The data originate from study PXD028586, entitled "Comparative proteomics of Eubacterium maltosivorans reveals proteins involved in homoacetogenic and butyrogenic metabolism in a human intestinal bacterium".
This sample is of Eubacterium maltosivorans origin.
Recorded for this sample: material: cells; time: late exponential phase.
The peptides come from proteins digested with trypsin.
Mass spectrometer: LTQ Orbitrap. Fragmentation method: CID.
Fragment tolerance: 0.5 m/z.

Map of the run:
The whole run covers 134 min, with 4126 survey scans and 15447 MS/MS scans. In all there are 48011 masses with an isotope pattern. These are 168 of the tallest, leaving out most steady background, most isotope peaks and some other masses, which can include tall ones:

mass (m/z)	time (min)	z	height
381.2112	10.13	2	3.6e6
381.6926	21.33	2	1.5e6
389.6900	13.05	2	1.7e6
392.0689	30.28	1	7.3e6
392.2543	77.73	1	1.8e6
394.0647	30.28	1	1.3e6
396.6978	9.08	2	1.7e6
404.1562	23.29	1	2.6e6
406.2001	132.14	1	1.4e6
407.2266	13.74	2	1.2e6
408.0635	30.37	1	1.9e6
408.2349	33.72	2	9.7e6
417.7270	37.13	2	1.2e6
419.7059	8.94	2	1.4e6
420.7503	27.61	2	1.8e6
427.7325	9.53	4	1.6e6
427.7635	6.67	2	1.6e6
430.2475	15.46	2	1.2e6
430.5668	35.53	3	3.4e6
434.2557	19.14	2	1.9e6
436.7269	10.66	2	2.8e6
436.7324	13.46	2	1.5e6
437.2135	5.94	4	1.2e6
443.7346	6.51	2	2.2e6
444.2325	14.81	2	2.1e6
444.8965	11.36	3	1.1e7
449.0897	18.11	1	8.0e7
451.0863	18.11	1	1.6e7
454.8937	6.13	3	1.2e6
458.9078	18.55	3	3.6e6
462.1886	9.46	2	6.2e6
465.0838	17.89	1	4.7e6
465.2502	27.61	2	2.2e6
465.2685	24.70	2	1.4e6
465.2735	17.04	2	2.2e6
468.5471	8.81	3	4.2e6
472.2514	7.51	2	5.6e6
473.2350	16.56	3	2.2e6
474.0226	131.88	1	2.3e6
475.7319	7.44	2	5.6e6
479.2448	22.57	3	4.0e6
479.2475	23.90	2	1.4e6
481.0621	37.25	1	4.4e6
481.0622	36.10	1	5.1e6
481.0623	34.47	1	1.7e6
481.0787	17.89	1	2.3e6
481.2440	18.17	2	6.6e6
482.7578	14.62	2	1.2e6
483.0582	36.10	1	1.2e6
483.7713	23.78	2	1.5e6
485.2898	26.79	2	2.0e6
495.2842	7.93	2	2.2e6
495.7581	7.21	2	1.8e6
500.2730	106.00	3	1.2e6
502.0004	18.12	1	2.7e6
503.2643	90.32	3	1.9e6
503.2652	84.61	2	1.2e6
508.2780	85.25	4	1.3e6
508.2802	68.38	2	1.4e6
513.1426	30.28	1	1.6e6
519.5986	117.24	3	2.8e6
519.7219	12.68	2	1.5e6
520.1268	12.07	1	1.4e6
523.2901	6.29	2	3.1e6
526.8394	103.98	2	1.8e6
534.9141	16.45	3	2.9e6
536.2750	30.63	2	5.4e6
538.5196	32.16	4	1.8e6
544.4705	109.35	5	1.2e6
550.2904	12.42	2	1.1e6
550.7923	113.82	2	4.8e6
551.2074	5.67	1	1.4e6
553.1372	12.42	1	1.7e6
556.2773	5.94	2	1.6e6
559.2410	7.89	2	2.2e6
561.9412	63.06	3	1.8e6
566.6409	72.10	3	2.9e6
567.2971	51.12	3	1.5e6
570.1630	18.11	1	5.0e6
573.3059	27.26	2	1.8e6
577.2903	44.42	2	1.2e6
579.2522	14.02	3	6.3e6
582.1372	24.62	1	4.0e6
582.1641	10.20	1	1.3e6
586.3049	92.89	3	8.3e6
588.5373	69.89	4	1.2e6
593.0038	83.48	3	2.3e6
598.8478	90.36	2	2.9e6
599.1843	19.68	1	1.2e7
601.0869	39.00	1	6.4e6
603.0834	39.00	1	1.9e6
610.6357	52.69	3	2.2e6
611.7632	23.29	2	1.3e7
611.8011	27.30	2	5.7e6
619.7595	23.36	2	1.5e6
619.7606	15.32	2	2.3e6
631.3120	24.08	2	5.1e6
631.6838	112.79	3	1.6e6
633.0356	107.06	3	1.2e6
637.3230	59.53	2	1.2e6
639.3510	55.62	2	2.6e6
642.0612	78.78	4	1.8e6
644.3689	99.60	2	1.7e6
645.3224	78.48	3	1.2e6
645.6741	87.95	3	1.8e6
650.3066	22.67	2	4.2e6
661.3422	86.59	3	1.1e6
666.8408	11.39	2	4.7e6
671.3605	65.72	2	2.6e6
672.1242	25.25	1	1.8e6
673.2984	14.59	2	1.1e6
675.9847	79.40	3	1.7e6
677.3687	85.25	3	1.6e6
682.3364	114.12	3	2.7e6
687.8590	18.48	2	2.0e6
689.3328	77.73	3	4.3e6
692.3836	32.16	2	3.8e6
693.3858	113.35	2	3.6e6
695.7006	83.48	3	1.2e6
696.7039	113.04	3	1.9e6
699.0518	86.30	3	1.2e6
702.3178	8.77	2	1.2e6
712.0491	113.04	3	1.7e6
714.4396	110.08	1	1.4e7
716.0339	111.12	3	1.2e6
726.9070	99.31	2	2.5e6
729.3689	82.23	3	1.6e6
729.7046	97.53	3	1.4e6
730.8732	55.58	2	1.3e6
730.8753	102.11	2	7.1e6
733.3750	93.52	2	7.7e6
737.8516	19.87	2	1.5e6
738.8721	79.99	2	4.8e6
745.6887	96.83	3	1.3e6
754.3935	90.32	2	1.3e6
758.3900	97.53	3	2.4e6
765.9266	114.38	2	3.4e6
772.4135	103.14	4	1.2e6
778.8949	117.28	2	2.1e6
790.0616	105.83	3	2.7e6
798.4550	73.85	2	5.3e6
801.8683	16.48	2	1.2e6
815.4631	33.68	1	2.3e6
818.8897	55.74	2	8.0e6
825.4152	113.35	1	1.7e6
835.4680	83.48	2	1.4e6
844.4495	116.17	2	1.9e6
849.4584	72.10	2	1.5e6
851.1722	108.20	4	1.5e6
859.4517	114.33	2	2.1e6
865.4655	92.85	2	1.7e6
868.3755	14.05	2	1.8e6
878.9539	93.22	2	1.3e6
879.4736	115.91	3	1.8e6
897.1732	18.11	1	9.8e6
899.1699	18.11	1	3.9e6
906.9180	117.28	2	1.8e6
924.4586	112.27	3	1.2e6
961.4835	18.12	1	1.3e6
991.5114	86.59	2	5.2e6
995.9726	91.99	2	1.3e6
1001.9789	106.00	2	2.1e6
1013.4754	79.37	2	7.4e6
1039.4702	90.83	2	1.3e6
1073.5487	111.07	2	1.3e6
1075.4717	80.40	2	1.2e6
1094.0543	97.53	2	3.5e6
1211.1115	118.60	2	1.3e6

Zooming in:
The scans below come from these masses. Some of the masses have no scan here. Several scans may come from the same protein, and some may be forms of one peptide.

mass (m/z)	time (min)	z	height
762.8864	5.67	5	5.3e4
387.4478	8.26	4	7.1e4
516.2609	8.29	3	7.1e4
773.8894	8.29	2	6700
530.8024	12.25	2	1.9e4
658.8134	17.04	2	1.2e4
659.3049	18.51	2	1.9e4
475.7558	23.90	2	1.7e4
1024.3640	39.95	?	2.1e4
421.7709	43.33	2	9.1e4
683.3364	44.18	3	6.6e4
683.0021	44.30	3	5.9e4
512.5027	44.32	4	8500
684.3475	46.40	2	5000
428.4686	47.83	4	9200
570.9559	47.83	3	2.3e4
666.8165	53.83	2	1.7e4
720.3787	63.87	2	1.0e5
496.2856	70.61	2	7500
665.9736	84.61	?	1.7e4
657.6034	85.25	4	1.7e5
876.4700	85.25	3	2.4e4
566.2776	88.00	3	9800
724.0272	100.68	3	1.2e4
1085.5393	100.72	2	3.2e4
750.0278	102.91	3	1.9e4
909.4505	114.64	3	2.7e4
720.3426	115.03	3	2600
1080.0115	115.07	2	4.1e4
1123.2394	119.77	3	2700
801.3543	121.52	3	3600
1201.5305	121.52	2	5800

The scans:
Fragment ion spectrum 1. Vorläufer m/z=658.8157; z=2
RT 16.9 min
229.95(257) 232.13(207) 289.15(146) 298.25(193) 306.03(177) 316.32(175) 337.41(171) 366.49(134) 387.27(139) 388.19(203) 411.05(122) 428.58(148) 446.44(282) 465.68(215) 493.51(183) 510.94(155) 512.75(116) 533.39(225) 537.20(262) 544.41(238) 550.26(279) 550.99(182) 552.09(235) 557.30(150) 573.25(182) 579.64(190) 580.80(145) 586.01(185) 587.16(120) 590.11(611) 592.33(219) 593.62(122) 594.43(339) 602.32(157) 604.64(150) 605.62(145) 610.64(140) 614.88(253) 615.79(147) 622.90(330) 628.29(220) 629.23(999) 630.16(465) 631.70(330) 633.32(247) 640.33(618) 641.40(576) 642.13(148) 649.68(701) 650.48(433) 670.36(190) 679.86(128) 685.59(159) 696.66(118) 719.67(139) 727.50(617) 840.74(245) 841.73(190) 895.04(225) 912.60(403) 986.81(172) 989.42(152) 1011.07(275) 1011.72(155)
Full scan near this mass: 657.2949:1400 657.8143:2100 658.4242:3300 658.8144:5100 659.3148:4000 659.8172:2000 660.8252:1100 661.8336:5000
Top hit: C(pam)MVANGPGQVNR (99%)
Explained peaks:
m/z 289.15: y2
m/z 388.19: y3
m/z 670.36: y6
m/z 727.50: y7
m/z 912.60: y9
m/z 1011.72: y10
m/z 306.03: b2
m/z 590.11: b5
m/z 387.27: b3-H2O
m/z 629.23: b6-H2O
m/z 573.25: y5 or b5-NH3
m/z 649.68: prec-H2O^2
m/z 630.16: b6-H2O isotope

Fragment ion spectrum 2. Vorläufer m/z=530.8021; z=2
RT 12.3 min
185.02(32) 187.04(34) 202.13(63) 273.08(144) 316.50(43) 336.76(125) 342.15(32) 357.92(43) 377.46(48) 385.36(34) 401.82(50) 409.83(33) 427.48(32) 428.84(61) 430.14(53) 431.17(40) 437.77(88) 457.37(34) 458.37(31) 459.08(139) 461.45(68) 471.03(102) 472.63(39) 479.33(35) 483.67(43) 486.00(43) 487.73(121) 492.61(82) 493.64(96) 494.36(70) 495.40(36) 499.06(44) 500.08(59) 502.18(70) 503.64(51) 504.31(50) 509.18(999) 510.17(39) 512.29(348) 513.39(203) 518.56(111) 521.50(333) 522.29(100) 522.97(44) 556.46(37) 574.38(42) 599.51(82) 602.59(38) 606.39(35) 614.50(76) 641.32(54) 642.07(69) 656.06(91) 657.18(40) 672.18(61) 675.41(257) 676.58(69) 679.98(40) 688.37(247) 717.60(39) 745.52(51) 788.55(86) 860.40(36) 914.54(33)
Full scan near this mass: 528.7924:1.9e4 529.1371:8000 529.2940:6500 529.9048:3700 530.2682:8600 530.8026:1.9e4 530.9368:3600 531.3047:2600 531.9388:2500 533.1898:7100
Top hit: SNAITLAKDK (80%); else none of these (20%)
Explained peaks:
m/z 461.45: y4
m/z 574.38: y5
m/z 675.41: y6
m/z 788.55: y7
m/z 487.73: y9^2
m/z 202.13: b2
m/z 273.08: b3
m/z 914.54: b9
m/z 556.46: y5-H2O
m/z 185.02: b2-NH3
m/z 521.50: prec-H2O^2
m/z 676.58: y6 isotope

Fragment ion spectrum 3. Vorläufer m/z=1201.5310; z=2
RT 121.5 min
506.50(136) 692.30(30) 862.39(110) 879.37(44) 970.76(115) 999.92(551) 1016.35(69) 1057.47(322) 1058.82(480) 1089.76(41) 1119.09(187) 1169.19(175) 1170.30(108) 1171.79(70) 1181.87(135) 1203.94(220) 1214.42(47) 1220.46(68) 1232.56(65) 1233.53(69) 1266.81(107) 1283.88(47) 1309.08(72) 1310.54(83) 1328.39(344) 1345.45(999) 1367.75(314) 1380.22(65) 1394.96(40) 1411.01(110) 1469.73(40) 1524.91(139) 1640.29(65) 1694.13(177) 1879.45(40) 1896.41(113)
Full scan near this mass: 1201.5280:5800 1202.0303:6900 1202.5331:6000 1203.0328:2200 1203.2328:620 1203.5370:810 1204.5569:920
Top hit: DTGMNEDDLQLISDYWETTR (90%)
Explained peaks:
m/z 506.50: y4
m/z 692.30: y5
m/z 1057.47: y8
m/z 1524.91: y12
m/z 999.92: y16^2
m/z 1119.09: b10
m/z 1232.56: b11
m/z 1345.45: b12
m/z 1214.42: b11-H2O
m/z 1328.39: b12-NH3

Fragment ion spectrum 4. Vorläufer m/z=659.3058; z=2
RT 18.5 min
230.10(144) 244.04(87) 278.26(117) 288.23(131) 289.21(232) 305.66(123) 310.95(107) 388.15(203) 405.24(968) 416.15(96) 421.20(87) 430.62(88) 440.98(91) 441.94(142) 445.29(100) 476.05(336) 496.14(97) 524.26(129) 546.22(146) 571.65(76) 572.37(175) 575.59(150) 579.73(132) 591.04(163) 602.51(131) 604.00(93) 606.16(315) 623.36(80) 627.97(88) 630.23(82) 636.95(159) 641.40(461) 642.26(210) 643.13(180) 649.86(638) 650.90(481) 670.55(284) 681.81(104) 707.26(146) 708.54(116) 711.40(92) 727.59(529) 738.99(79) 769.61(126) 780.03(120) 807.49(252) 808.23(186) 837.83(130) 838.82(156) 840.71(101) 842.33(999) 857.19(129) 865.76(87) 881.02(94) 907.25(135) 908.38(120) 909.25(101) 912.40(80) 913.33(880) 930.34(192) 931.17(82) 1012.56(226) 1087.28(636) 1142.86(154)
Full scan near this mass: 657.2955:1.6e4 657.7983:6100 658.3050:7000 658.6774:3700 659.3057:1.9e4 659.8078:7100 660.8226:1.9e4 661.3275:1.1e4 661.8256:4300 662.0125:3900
Against scan 1, this peptide measures about 0.98 Da heavier. Recurring here: scan 1's y2, y3 and y7.
Top hit: C(pam)MVAN(deam)GPGQVNR (99%)
Explained peaks:
m/z 289.21: y2
m/z 388.15: y3
m/z 727.59: y7
m/z 842.33: y8
m/z 913.33: y9
m/z 1012.56: y10
m/z 572.37: y11^2
m/z 405.24: b3
m/z 476.05: b4
m/z 591.04: b5
m/z 930.34: b9
m/z 630.23: b6-H2O
m/z 912.40: b9-H2O
m/z 649.86: prec-H2O^2
m/z 931.17: b9 isotope

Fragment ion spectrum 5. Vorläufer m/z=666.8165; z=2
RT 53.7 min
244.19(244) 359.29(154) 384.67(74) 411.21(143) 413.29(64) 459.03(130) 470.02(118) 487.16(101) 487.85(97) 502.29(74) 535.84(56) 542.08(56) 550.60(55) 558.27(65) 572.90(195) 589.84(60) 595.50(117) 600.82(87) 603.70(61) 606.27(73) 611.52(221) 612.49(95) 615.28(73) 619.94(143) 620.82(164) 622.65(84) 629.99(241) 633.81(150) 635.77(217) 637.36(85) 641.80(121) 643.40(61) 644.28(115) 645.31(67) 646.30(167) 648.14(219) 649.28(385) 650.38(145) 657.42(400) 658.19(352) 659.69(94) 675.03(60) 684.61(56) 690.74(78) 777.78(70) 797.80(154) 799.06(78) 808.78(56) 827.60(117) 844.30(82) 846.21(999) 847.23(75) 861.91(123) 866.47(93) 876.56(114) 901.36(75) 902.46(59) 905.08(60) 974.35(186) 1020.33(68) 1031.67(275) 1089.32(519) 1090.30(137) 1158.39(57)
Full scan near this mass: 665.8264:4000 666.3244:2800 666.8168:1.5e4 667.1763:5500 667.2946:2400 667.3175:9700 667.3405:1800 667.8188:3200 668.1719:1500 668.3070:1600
Top hit: GMIGQPEGGFDPK (99%)
Explained peaks:
m/z 244.19: y2
m/z 846.21: y8
m/z 487.85: y9^2
m/z 572.90: y11^2
m/z 487.16: b5
m/z 1089.32: b11
m/z 470.02: b5-NH3
m/z 459.03: a5
m/z 1158.39: a12
m/z 359.29: y3 or b4
m/z 974.35: y9 or b10
m/z 657.42: prec-H2O^2
m/z 847.23: y8 isotope
m/z 1090.30: b11 isotope

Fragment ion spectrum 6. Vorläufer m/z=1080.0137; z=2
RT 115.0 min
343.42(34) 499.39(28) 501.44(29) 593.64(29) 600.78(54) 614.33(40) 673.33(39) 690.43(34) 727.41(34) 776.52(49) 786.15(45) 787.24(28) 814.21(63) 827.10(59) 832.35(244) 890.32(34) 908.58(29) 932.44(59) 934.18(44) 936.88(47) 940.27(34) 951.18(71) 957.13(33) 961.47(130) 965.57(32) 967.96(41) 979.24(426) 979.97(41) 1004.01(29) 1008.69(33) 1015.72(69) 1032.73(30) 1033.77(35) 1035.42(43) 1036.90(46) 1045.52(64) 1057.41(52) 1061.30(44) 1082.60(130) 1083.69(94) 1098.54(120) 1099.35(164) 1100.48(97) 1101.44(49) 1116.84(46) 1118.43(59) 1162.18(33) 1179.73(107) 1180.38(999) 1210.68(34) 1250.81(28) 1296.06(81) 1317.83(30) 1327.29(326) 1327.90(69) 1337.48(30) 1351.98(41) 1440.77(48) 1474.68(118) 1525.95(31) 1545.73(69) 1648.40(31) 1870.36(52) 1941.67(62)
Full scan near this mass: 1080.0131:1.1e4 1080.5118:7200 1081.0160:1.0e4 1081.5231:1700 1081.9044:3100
Top hit: GAVLASDAFFPFDDC(pam)ATAAAK (99%)
Explained peaks:
m/z 1180.38: y11
m/z 1327.29: y12
m/z 1474.68: y13
m/z 1545.73: y14
m/z 499.39: b6
m/z 614.33: b7
m/z 832.35: b9
m/z 979.24: b10
m/z 1941.67: b19
m/z 814.21: b9-H2O
m/z 961.47: b10-H2O

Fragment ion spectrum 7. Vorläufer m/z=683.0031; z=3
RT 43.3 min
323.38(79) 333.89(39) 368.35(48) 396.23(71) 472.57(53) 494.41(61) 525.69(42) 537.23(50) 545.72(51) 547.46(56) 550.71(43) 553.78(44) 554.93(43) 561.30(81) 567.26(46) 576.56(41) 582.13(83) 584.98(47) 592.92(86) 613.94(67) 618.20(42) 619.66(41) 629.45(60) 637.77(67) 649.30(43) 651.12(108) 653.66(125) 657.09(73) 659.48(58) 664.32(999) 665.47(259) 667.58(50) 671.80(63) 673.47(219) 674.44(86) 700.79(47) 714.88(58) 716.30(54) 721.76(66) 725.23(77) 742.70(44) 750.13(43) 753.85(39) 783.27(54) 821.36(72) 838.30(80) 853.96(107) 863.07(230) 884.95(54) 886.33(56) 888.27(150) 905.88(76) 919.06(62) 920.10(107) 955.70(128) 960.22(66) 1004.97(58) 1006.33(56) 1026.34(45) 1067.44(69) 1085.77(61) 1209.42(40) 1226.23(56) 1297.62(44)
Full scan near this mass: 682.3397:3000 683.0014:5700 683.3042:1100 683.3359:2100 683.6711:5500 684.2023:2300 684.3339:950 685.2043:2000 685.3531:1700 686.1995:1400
Top hit: HANPC(pam)GVASAETISEAYKK (99%)
Explained peaks:
m/z 725.23: y6
m/z 838.30: y7
m/z 1297.62: y12
m/z 649.30: y12^2
m/z 863.07: y16^2
m/z 920.10: y17^2
m/z 955.70: y18^2
m/z 651.12: b6
m/z 750.13: b7
m/z 1209.42: b12
m/z 561.30: y10-H2O^2
m/z 853.96: y16-H2O^2

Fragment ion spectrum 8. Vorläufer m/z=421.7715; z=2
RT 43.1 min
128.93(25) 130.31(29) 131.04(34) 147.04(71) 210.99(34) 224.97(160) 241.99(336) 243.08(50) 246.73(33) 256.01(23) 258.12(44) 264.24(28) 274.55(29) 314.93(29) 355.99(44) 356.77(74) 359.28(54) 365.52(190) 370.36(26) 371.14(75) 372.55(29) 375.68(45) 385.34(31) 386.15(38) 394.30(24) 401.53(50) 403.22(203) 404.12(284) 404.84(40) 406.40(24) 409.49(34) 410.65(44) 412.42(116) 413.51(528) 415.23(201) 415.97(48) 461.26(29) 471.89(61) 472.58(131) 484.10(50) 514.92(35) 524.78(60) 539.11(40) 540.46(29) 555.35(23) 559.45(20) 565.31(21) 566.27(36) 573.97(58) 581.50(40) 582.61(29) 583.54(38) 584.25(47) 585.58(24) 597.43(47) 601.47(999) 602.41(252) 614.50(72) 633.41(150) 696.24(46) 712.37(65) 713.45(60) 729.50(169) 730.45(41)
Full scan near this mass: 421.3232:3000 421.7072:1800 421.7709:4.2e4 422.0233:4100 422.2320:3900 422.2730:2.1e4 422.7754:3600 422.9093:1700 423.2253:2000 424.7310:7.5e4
Top hit: LQEIVLK (99%)
Explained peaks:
m/z 147.04: y1
m/z 359.28: y3
m/z 472.58: y4
m/z 601.47: y5
m/z 729.50: y6
m/z 365.52: y6^2
m/z 241.99: b2
m/z 371.14: b3
m/z 484.10: b4
m/z 696.24: b6
m/z 224.97: b2-NH3
m/z 565.31: b5-H2O
m/z 566.27: b5-NH3
m/z 602.41: y5 isotope
m/z 730.45: y6 isotope

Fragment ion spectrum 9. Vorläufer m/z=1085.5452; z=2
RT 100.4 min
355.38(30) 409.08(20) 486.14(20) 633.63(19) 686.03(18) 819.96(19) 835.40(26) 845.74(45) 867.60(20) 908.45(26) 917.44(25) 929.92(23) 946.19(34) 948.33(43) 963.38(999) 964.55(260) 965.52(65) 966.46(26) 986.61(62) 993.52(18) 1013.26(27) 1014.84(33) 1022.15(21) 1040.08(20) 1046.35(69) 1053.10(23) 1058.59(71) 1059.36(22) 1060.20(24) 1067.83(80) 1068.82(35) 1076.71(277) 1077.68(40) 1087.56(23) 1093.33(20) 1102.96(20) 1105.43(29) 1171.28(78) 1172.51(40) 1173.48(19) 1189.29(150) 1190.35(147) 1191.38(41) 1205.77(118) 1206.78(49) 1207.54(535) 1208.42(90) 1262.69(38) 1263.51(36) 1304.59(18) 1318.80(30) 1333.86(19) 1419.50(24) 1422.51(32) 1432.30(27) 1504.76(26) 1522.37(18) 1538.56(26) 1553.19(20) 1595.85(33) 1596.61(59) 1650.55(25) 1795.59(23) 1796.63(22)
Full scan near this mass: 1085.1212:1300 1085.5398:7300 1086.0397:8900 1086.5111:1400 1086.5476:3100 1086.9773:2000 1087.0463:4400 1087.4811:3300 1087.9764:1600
Top hit: SGSTEIYNLEIPGGQYSNLK (90%)
Explained peaks:
m/z 963.38: y9
m/z 1205.77: y11
m/z 1318.80: y12
m/z 1595.85: y14
m/z 1207.54: b11
m/z 1304.59: b12
m/z 1058.59: y10-H2O
m/z 835.40: b8-NH3
m/z 948.33: b9-NH3
m/z 964.55: y9 isotope
m/z 1206.78: y11 isotope
m/z 1208.42: b11 isotope

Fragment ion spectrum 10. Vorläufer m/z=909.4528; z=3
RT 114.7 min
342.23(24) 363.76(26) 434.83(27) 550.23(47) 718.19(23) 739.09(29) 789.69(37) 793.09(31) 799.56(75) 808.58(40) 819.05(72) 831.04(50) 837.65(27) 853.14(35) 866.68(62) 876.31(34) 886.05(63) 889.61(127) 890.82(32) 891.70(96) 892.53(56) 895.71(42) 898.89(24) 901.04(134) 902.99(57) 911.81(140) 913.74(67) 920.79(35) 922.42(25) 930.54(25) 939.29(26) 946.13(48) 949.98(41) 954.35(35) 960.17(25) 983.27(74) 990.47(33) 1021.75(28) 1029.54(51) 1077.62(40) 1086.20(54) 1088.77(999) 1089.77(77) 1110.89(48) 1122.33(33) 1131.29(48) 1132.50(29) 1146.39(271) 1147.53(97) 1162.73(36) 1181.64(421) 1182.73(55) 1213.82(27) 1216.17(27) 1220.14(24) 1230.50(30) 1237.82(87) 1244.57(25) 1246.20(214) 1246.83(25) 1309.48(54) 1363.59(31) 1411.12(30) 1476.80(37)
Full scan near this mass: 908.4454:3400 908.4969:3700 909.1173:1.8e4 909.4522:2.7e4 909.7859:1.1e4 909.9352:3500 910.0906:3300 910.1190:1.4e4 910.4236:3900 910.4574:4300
Top hit: AYEADPTSIFGGIIASNREIDADTAK isolated at M+1 (90%)
Explained peaks:
m/z 889.61: y17^2
m/z 946.13: y18^2
m/z 1088.77: y21^2
m/z 1181.64: y23^2
m/z 550.23: b5
m/z 1146.39: y22^2 or b22^2

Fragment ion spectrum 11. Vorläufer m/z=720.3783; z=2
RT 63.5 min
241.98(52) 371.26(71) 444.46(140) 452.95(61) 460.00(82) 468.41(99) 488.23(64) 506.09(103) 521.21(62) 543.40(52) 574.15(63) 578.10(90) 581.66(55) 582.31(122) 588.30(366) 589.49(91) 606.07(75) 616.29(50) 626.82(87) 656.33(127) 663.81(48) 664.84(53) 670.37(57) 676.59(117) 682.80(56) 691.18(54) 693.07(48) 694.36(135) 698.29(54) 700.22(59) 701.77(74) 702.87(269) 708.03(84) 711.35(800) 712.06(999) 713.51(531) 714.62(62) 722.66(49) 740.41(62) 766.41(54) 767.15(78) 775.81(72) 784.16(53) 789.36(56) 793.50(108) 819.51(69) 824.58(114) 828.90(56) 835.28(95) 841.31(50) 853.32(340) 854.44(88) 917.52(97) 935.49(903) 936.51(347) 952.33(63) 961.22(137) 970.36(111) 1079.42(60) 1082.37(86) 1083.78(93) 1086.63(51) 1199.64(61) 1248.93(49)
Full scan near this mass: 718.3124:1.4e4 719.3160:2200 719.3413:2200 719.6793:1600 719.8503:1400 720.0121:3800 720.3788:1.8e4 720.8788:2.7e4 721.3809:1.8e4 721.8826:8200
Top hit: QILDEQGPDGLVR (99%)
Explained peaks:
m/z 444.46: y4
m/z 656.33: y6
m/z 713.51: y7
m/z 970.36: y9
m/z 543.40: y10^2
m/z 824.58: y8-NH3
m/z 582.31: b5-NH3
m/z 766.41: b7-H2O
m/z 711.35: prec-H2O^2
m/z 714.62: y7 isotope

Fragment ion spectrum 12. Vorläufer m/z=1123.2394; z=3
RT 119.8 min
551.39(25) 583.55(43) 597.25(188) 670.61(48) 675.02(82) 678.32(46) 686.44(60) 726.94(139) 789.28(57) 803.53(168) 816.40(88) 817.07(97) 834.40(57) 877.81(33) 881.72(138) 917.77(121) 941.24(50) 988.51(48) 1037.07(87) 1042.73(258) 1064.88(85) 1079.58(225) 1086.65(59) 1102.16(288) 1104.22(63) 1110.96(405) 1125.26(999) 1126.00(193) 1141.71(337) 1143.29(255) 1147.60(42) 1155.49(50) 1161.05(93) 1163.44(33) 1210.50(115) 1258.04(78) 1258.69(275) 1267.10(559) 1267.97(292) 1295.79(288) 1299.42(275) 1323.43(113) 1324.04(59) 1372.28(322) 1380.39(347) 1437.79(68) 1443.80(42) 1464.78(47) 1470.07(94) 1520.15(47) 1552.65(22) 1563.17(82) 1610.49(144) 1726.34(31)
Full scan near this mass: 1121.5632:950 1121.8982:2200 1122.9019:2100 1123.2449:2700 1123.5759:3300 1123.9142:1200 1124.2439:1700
Top hit: ELSYNNINDTNGALEILKEYTDEPTIVAVK isolated at M+1 (85%); else none of these (15%)
Explained peaks:
m/z 803.53: y14^2
m/z 678.32: y18^3
m/z 1102.16: y20^2
m/z 1210.50: y22^2
m/z 1267.10: y23^2
m/z 1324.04: y24^2
m/z 1380.39: y25^2
m/z 1437.79: y26^2
m/z 1563.17: y28^2
m/z 834.40: b7
m/z 881.72: b16^2
m/z 1147.60: b10-NH3
m/z 1610.49: y29-H2O^2 or b29^2

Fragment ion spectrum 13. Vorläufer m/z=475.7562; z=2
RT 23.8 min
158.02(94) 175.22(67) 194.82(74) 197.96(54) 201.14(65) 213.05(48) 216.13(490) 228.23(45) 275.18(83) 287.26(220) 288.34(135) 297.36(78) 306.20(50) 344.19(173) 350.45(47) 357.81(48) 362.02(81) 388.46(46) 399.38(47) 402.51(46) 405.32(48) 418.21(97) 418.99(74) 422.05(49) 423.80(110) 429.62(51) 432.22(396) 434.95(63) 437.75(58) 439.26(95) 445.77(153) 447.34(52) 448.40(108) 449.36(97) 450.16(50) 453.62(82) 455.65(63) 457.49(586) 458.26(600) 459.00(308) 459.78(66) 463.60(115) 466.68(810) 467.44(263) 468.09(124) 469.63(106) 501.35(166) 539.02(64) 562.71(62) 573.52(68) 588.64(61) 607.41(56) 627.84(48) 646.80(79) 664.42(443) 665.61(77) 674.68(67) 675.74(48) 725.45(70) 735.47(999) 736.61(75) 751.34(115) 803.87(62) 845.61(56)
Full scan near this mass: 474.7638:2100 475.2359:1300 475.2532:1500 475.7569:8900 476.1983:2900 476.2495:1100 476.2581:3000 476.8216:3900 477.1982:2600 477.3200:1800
Top hit: SQAYNVIR (90%)
Explained peaks:
m/z 175.22: y1
m/z 501.35: y4
m/z 664.42: y5
m/z 735.47: y6
m/z 216.13: b2
m/z 287.26: b3
m/z 432.22: b4-H2O or y7^2
m/z 466.68: prec-H2O^2
m/z 665.61: y5 isotope
m/z 736.61: y6 isotope

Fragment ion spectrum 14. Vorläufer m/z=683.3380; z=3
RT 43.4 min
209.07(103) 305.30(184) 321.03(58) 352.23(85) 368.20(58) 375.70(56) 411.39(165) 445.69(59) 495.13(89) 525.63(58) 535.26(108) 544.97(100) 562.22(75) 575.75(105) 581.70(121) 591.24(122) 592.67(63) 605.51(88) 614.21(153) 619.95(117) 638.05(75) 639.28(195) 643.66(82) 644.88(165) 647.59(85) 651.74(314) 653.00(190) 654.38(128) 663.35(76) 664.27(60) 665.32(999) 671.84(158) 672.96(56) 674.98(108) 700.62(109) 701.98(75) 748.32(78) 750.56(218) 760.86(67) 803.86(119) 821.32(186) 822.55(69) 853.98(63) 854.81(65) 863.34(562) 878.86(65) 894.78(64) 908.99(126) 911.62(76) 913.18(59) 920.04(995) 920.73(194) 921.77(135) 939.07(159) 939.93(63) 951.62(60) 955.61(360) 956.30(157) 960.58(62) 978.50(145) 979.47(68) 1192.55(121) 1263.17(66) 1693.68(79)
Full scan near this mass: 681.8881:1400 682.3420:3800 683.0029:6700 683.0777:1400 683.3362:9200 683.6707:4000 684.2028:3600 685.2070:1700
Top hit: HANPC(pam)GVASAETISEAYKK isolated at M+1 (99%)
Explained peaks:
m/z 535.26: y9^2
m/z 614.21: y11^2
m/z 863.34: y16^2
m/z 575.75: y16^3
m/z 920.04: y17^2
m/z 955.61: y18^2
m/z 209.07: b2
m/z 750.56: b7
m/z 375.70: b7^2
m/z 821.32: b8
m/z 411.39: b8^2
m/z 605.51: b12^2
m/z 853.98: y16-H2O^2
m/z 305.30: b3-H2O
m/z 445.69: b9-H2O^2
m/z 1192.55: b12-NH3
m/z 653.00: b13-H2O^2
m/z 760.86: b15-H2O^2

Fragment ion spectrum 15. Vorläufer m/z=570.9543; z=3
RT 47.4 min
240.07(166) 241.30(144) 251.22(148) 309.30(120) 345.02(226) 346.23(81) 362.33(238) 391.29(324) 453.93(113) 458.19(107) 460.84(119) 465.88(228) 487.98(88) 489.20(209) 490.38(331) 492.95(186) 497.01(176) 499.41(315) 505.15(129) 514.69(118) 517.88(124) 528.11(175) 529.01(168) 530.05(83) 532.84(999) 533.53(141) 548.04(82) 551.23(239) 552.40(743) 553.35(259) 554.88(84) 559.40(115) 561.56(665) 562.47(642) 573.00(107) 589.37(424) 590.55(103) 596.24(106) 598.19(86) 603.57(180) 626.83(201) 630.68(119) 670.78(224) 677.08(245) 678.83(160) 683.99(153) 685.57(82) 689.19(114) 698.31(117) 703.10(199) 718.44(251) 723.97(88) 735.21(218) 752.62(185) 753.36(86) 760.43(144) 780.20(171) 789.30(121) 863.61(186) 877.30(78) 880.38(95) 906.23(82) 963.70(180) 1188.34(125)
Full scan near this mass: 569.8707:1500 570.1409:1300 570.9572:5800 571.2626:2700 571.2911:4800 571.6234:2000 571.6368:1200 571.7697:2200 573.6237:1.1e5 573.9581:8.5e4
Top hit: DTKDYEKLEVVTDR (98%)
Explained peaks:
m/z 391.29: y3
m/z 490.38: y4
m/z 589.37: y5
m/z 718.44: y6
m/z 683.99: y11^2
m/z 499.41: y12^3
m/z 532.84: y13^3
m/z 880.38: b7
m/z 561.56: b9^2
m/z 590.55: y5 isotope

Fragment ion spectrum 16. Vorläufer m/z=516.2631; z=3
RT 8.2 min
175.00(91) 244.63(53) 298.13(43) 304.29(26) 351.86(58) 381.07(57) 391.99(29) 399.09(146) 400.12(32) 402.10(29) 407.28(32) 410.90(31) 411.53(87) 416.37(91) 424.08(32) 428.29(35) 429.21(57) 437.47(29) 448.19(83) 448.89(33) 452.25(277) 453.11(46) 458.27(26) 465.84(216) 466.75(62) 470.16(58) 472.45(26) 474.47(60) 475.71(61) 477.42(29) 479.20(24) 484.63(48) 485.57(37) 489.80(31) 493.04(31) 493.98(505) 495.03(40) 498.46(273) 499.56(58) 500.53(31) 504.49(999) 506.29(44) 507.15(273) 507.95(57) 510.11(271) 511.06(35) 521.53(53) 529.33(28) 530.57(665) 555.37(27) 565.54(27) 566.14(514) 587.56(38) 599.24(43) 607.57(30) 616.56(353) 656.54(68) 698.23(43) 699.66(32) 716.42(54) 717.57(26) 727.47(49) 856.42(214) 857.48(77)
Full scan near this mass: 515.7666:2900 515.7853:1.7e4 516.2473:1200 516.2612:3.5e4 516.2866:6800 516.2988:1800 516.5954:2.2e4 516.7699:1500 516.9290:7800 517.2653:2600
Top hit: EGETAEVEVDKGKR (99%)
Explained peaks:
m/z 175.00: y1
m/z 416.37: y7^2
m/z 465.84: y8^2
m/z 566.14: y10^2
m/z 616.56: y11^2
m/z 411.53: y11^3
m/z 716.42: b7
m/z 298.13: b3-H2O
m/z 399.09: b4-H2O
m/z 599.24: b6-H2O
m/z 530.57: y9^2 or b10^2
m/z 400.12: b4-H2O isotope
m/z 717.57: b7 isotope

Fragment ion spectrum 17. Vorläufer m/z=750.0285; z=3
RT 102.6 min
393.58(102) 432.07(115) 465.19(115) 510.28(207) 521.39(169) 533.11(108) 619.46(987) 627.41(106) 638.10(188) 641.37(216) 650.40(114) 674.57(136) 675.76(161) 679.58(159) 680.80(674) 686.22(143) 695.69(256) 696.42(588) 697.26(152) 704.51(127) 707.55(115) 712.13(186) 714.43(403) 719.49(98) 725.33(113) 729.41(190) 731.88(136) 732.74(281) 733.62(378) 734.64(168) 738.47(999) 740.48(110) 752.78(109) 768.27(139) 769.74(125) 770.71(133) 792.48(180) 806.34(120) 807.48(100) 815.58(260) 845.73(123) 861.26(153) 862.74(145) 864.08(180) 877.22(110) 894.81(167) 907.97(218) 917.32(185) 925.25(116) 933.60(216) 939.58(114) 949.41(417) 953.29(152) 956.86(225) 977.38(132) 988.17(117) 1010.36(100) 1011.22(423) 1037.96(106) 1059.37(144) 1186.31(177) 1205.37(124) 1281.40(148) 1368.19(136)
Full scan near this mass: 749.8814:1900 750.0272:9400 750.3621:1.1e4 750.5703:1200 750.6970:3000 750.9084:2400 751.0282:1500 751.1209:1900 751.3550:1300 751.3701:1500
Top hit: EVDAIHPGYGFLSENPEFAR (99%)
Explained peaks:
m/z 619.46: y5
m/z 733.62: y6
m/z 949.41: y8
m/z 792.48: y14^2
m/z 861.26: y15^2
m/z 953.29: y17^2
m/z 650.40: b12^2
m/z 815.58: b15^2
m/z 864.08: b16^2
m/z 510.28: b5-H2O
m/z 734.64: y6 isotope

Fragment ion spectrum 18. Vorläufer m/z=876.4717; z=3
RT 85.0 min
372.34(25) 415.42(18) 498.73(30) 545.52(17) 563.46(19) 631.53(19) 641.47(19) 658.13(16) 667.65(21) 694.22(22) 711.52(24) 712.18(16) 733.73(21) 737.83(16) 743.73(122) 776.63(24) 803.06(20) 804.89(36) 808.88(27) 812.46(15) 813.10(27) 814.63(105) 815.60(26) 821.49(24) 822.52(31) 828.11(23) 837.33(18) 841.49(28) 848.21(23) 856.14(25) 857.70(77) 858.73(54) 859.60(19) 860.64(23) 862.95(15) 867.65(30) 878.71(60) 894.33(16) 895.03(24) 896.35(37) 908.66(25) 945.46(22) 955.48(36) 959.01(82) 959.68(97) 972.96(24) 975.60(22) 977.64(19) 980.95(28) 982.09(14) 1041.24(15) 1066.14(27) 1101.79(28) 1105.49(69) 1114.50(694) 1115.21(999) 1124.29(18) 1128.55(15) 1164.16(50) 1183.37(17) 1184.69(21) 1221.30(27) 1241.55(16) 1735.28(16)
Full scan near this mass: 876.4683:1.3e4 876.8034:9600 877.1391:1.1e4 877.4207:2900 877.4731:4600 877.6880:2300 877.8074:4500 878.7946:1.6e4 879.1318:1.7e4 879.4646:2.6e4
Top hit: SVNVPTIPGVEKPITSDKEAAEFAK (90%)
Explained peaks:
m/z 959.01: y18^2
m/z 1066.14: y20^2
m/z 1114.50: y21^2
m/z 743.73: y21^3
m/z 1164.16: y22^2
m/z 776.63: y22^3
m/z 1221.30: y23^2
m/z 814.63: y23^3
m/z 711.52: b7

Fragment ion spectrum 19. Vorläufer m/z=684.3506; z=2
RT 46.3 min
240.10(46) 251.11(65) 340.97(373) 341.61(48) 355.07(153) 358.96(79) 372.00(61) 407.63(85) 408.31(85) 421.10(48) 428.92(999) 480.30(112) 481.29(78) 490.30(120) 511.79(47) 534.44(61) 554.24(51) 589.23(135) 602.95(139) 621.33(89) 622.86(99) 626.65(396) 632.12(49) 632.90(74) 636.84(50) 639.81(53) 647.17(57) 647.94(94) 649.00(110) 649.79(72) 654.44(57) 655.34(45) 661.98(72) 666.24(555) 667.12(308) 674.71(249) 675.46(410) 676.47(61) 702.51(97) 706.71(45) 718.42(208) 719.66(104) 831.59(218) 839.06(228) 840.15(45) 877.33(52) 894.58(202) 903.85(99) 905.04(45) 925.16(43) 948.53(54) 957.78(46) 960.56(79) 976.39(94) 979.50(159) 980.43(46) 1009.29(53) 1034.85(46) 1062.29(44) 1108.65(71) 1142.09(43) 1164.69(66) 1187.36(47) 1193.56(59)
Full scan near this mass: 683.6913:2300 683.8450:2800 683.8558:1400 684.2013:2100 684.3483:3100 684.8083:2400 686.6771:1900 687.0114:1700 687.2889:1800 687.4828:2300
Top hit: DYEKLEVVTDR isolated at M+1 (99%)
Explained peaks:
m/z 490.30: y4
m/z 589.23: y5
m/z 718.42: y6
m/z 831.59: y7
m/z 480.30: y8^2
m/z 626.65: y10^2
m/z 408.31: b3
m/z 877.33: b7
m/z 976.39: b8
m/z 632.12: b5-NH3
m/z 251.11: a2
m/z 621.33: a5
m/z 948.53: a8
m/z 674.71: prec-H2O^2

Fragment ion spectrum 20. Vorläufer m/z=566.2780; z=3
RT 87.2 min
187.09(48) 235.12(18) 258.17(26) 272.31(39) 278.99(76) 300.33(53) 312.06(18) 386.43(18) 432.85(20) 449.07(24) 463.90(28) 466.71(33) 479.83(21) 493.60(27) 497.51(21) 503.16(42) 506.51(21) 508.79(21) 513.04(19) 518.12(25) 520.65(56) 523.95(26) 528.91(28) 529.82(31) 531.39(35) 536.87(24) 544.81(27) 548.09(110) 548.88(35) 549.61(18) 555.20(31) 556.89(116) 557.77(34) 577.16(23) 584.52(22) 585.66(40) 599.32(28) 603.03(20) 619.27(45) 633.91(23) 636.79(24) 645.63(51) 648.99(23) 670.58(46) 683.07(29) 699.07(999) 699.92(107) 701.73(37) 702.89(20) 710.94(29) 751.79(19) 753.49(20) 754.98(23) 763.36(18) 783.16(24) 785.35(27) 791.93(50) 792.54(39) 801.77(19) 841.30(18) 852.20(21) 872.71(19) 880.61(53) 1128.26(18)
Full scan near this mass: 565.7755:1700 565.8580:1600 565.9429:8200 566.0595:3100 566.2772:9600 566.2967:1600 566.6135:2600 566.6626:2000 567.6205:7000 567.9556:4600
Top hit: IWPLENC(pam)IEHGGEK isolated at M+1 (55%); else none of these (45%)
Explained peaks:
m/z 699.07: y12^2
m/z 791.93: y13^2
m/z 300.33: b2
m/z 710.94: b12^2
m/z 258.17: y2-H2O

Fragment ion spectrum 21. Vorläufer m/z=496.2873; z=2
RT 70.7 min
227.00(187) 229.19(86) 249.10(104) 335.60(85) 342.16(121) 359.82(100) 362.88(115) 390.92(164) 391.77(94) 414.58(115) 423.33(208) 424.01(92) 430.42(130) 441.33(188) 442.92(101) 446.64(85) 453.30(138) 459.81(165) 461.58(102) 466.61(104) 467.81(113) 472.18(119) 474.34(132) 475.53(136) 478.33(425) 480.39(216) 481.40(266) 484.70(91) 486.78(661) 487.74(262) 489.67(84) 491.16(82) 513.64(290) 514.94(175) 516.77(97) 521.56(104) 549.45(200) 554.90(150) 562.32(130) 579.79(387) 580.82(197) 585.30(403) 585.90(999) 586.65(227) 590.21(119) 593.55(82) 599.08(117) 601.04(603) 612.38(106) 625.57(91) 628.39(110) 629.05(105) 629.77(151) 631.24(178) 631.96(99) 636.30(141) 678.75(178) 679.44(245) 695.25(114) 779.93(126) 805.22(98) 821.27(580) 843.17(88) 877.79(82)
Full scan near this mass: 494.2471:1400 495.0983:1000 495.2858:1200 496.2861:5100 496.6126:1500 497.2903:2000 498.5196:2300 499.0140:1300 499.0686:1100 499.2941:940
Top hit: VAGYPIMLK (90%)
Explained peaks:
m/z 821.27: y7
m/z 390.92: y3 or b4
m/z 601.04: y5 or b6
m/z 486.78: prec-H2O^2

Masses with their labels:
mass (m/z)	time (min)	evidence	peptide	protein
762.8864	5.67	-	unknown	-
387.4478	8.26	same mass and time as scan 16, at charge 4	EGETAEVEVDKGKR	Pyruvate carboxylase (A0A4V1GMD1)
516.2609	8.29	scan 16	EGETAEVEVDKGKR	Pyruvate carboxylase (A0A4V1GMD1)
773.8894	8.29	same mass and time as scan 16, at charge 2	EGETAEVEVDKGKR	Pyruvate carboxylase (A0A4V1GMD1)
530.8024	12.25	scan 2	SNAITLAKDK (uncertain)	purH, if the peptide is right
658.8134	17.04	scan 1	C(pam)MVANGPGQVNR	purH
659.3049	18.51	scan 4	C(pam)MVAN(deam)GPGQVNR	purH
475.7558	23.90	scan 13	SQAYNVIR	Pyruvate carboxylase (A0A4V1GMD1)
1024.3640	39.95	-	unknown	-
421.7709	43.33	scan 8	LQEIVLK	Pyruvate carboxylase (A0A4V1GMD1)
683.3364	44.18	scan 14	HANPC(pam)GVASAETISEAYKK isolated at M+1	purH
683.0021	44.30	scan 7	HANPC(pam)GVASAETISEAYKK	purH
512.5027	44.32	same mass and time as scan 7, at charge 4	HANPC(pam)GVASAETISEAYKK	purH
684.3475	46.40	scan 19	DYEKLEVVTDR isolated at M+1	purH
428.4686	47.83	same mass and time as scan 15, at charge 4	DTKDYEKLEVVTDR	purH
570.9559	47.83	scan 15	DTKDYEKLEVVTDR	purH
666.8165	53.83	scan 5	GMIGQPEGGFDPK	Pyruvate carboxylase (A0A4V1GMD1)
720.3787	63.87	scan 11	QILDEQGPDGLVR	Pyruvate carboxylase (A0A4V1GMD1)
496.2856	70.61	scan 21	VAGYPIMLK	Pyruvate carboxylase (A0A4V1GMD1)
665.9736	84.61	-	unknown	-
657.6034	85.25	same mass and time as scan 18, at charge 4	SVNVPTIPGVEKPITSDKEAAEFAK	Pyruvate carboxylase (A0A4V1GMD1)
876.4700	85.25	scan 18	SVNVPTIPGVEKPITSDKEAAEFAK	Pyruvate carboxylase (A0A4V1GMD1)
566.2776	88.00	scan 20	IWPLENC(pam)IEHGGEK isolated at M+1 (uncertain)	purH, if the peptide is right
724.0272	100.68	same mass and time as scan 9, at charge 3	SGSTEIYNLEIPGGQYSNLK	Pyruvate carboxylase (A0A4V1GMD1)
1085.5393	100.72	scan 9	SGSTEIYNLEIPGGQYSNLK	Pyruvate carboxylase (A0A4V1GMD1)
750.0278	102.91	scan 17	EVDAIHPGYGFLSENPEFAR	Pyruvate carboxylase (A0A4V1GMD1)
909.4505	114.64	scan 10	AYEADPTSIFGGIIASNREIDADTAK isolated at M+1	purH
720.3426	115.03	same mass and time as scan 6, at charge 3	GAVLASDAFFPFDDC(pam)ATAAAK	purH
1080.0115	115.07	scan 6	GAVLASDAFFPFDDC(pam)ATAAAK	purH
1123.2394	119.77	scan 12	ELSYNNINDTNGALEILKEYTDEPTIVAVK isolated at M+1	purH
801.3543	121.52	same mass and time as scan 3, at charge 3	DTGMNEDDLQLISDYWETTR	Pyruvate carboxylase (A0A4V1GMD1)
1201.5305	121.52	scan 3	DTGMNEDDLQLISDYWETTR	Pyruvate carboxylase (A0A4V1GMD1)

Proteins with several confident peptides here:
- Scans 1, 4, 6, 7, 10, 12, 14, 15 and 19: 7 peptides of Bifunctional purine biosynthesis protein PurH (purH, A0A4P9C793). These scans cover residues 244-318, 377-390, 422-433 and 450-470 of its 510 residues. Scans 2 and 20 may belong here too.
- Scans 3, 5, 8, 9, 11, 13, 16, 17, 18 and 21: 10 peptides of Pyruvate carboxylase (CPZ25_016565, A0A4V1GMD1). These scans cover residues 77-96, 128-161, 465-472, 508-520, 787-806, 818-837, 912-931 and 1006-1019 of its 1142 residues.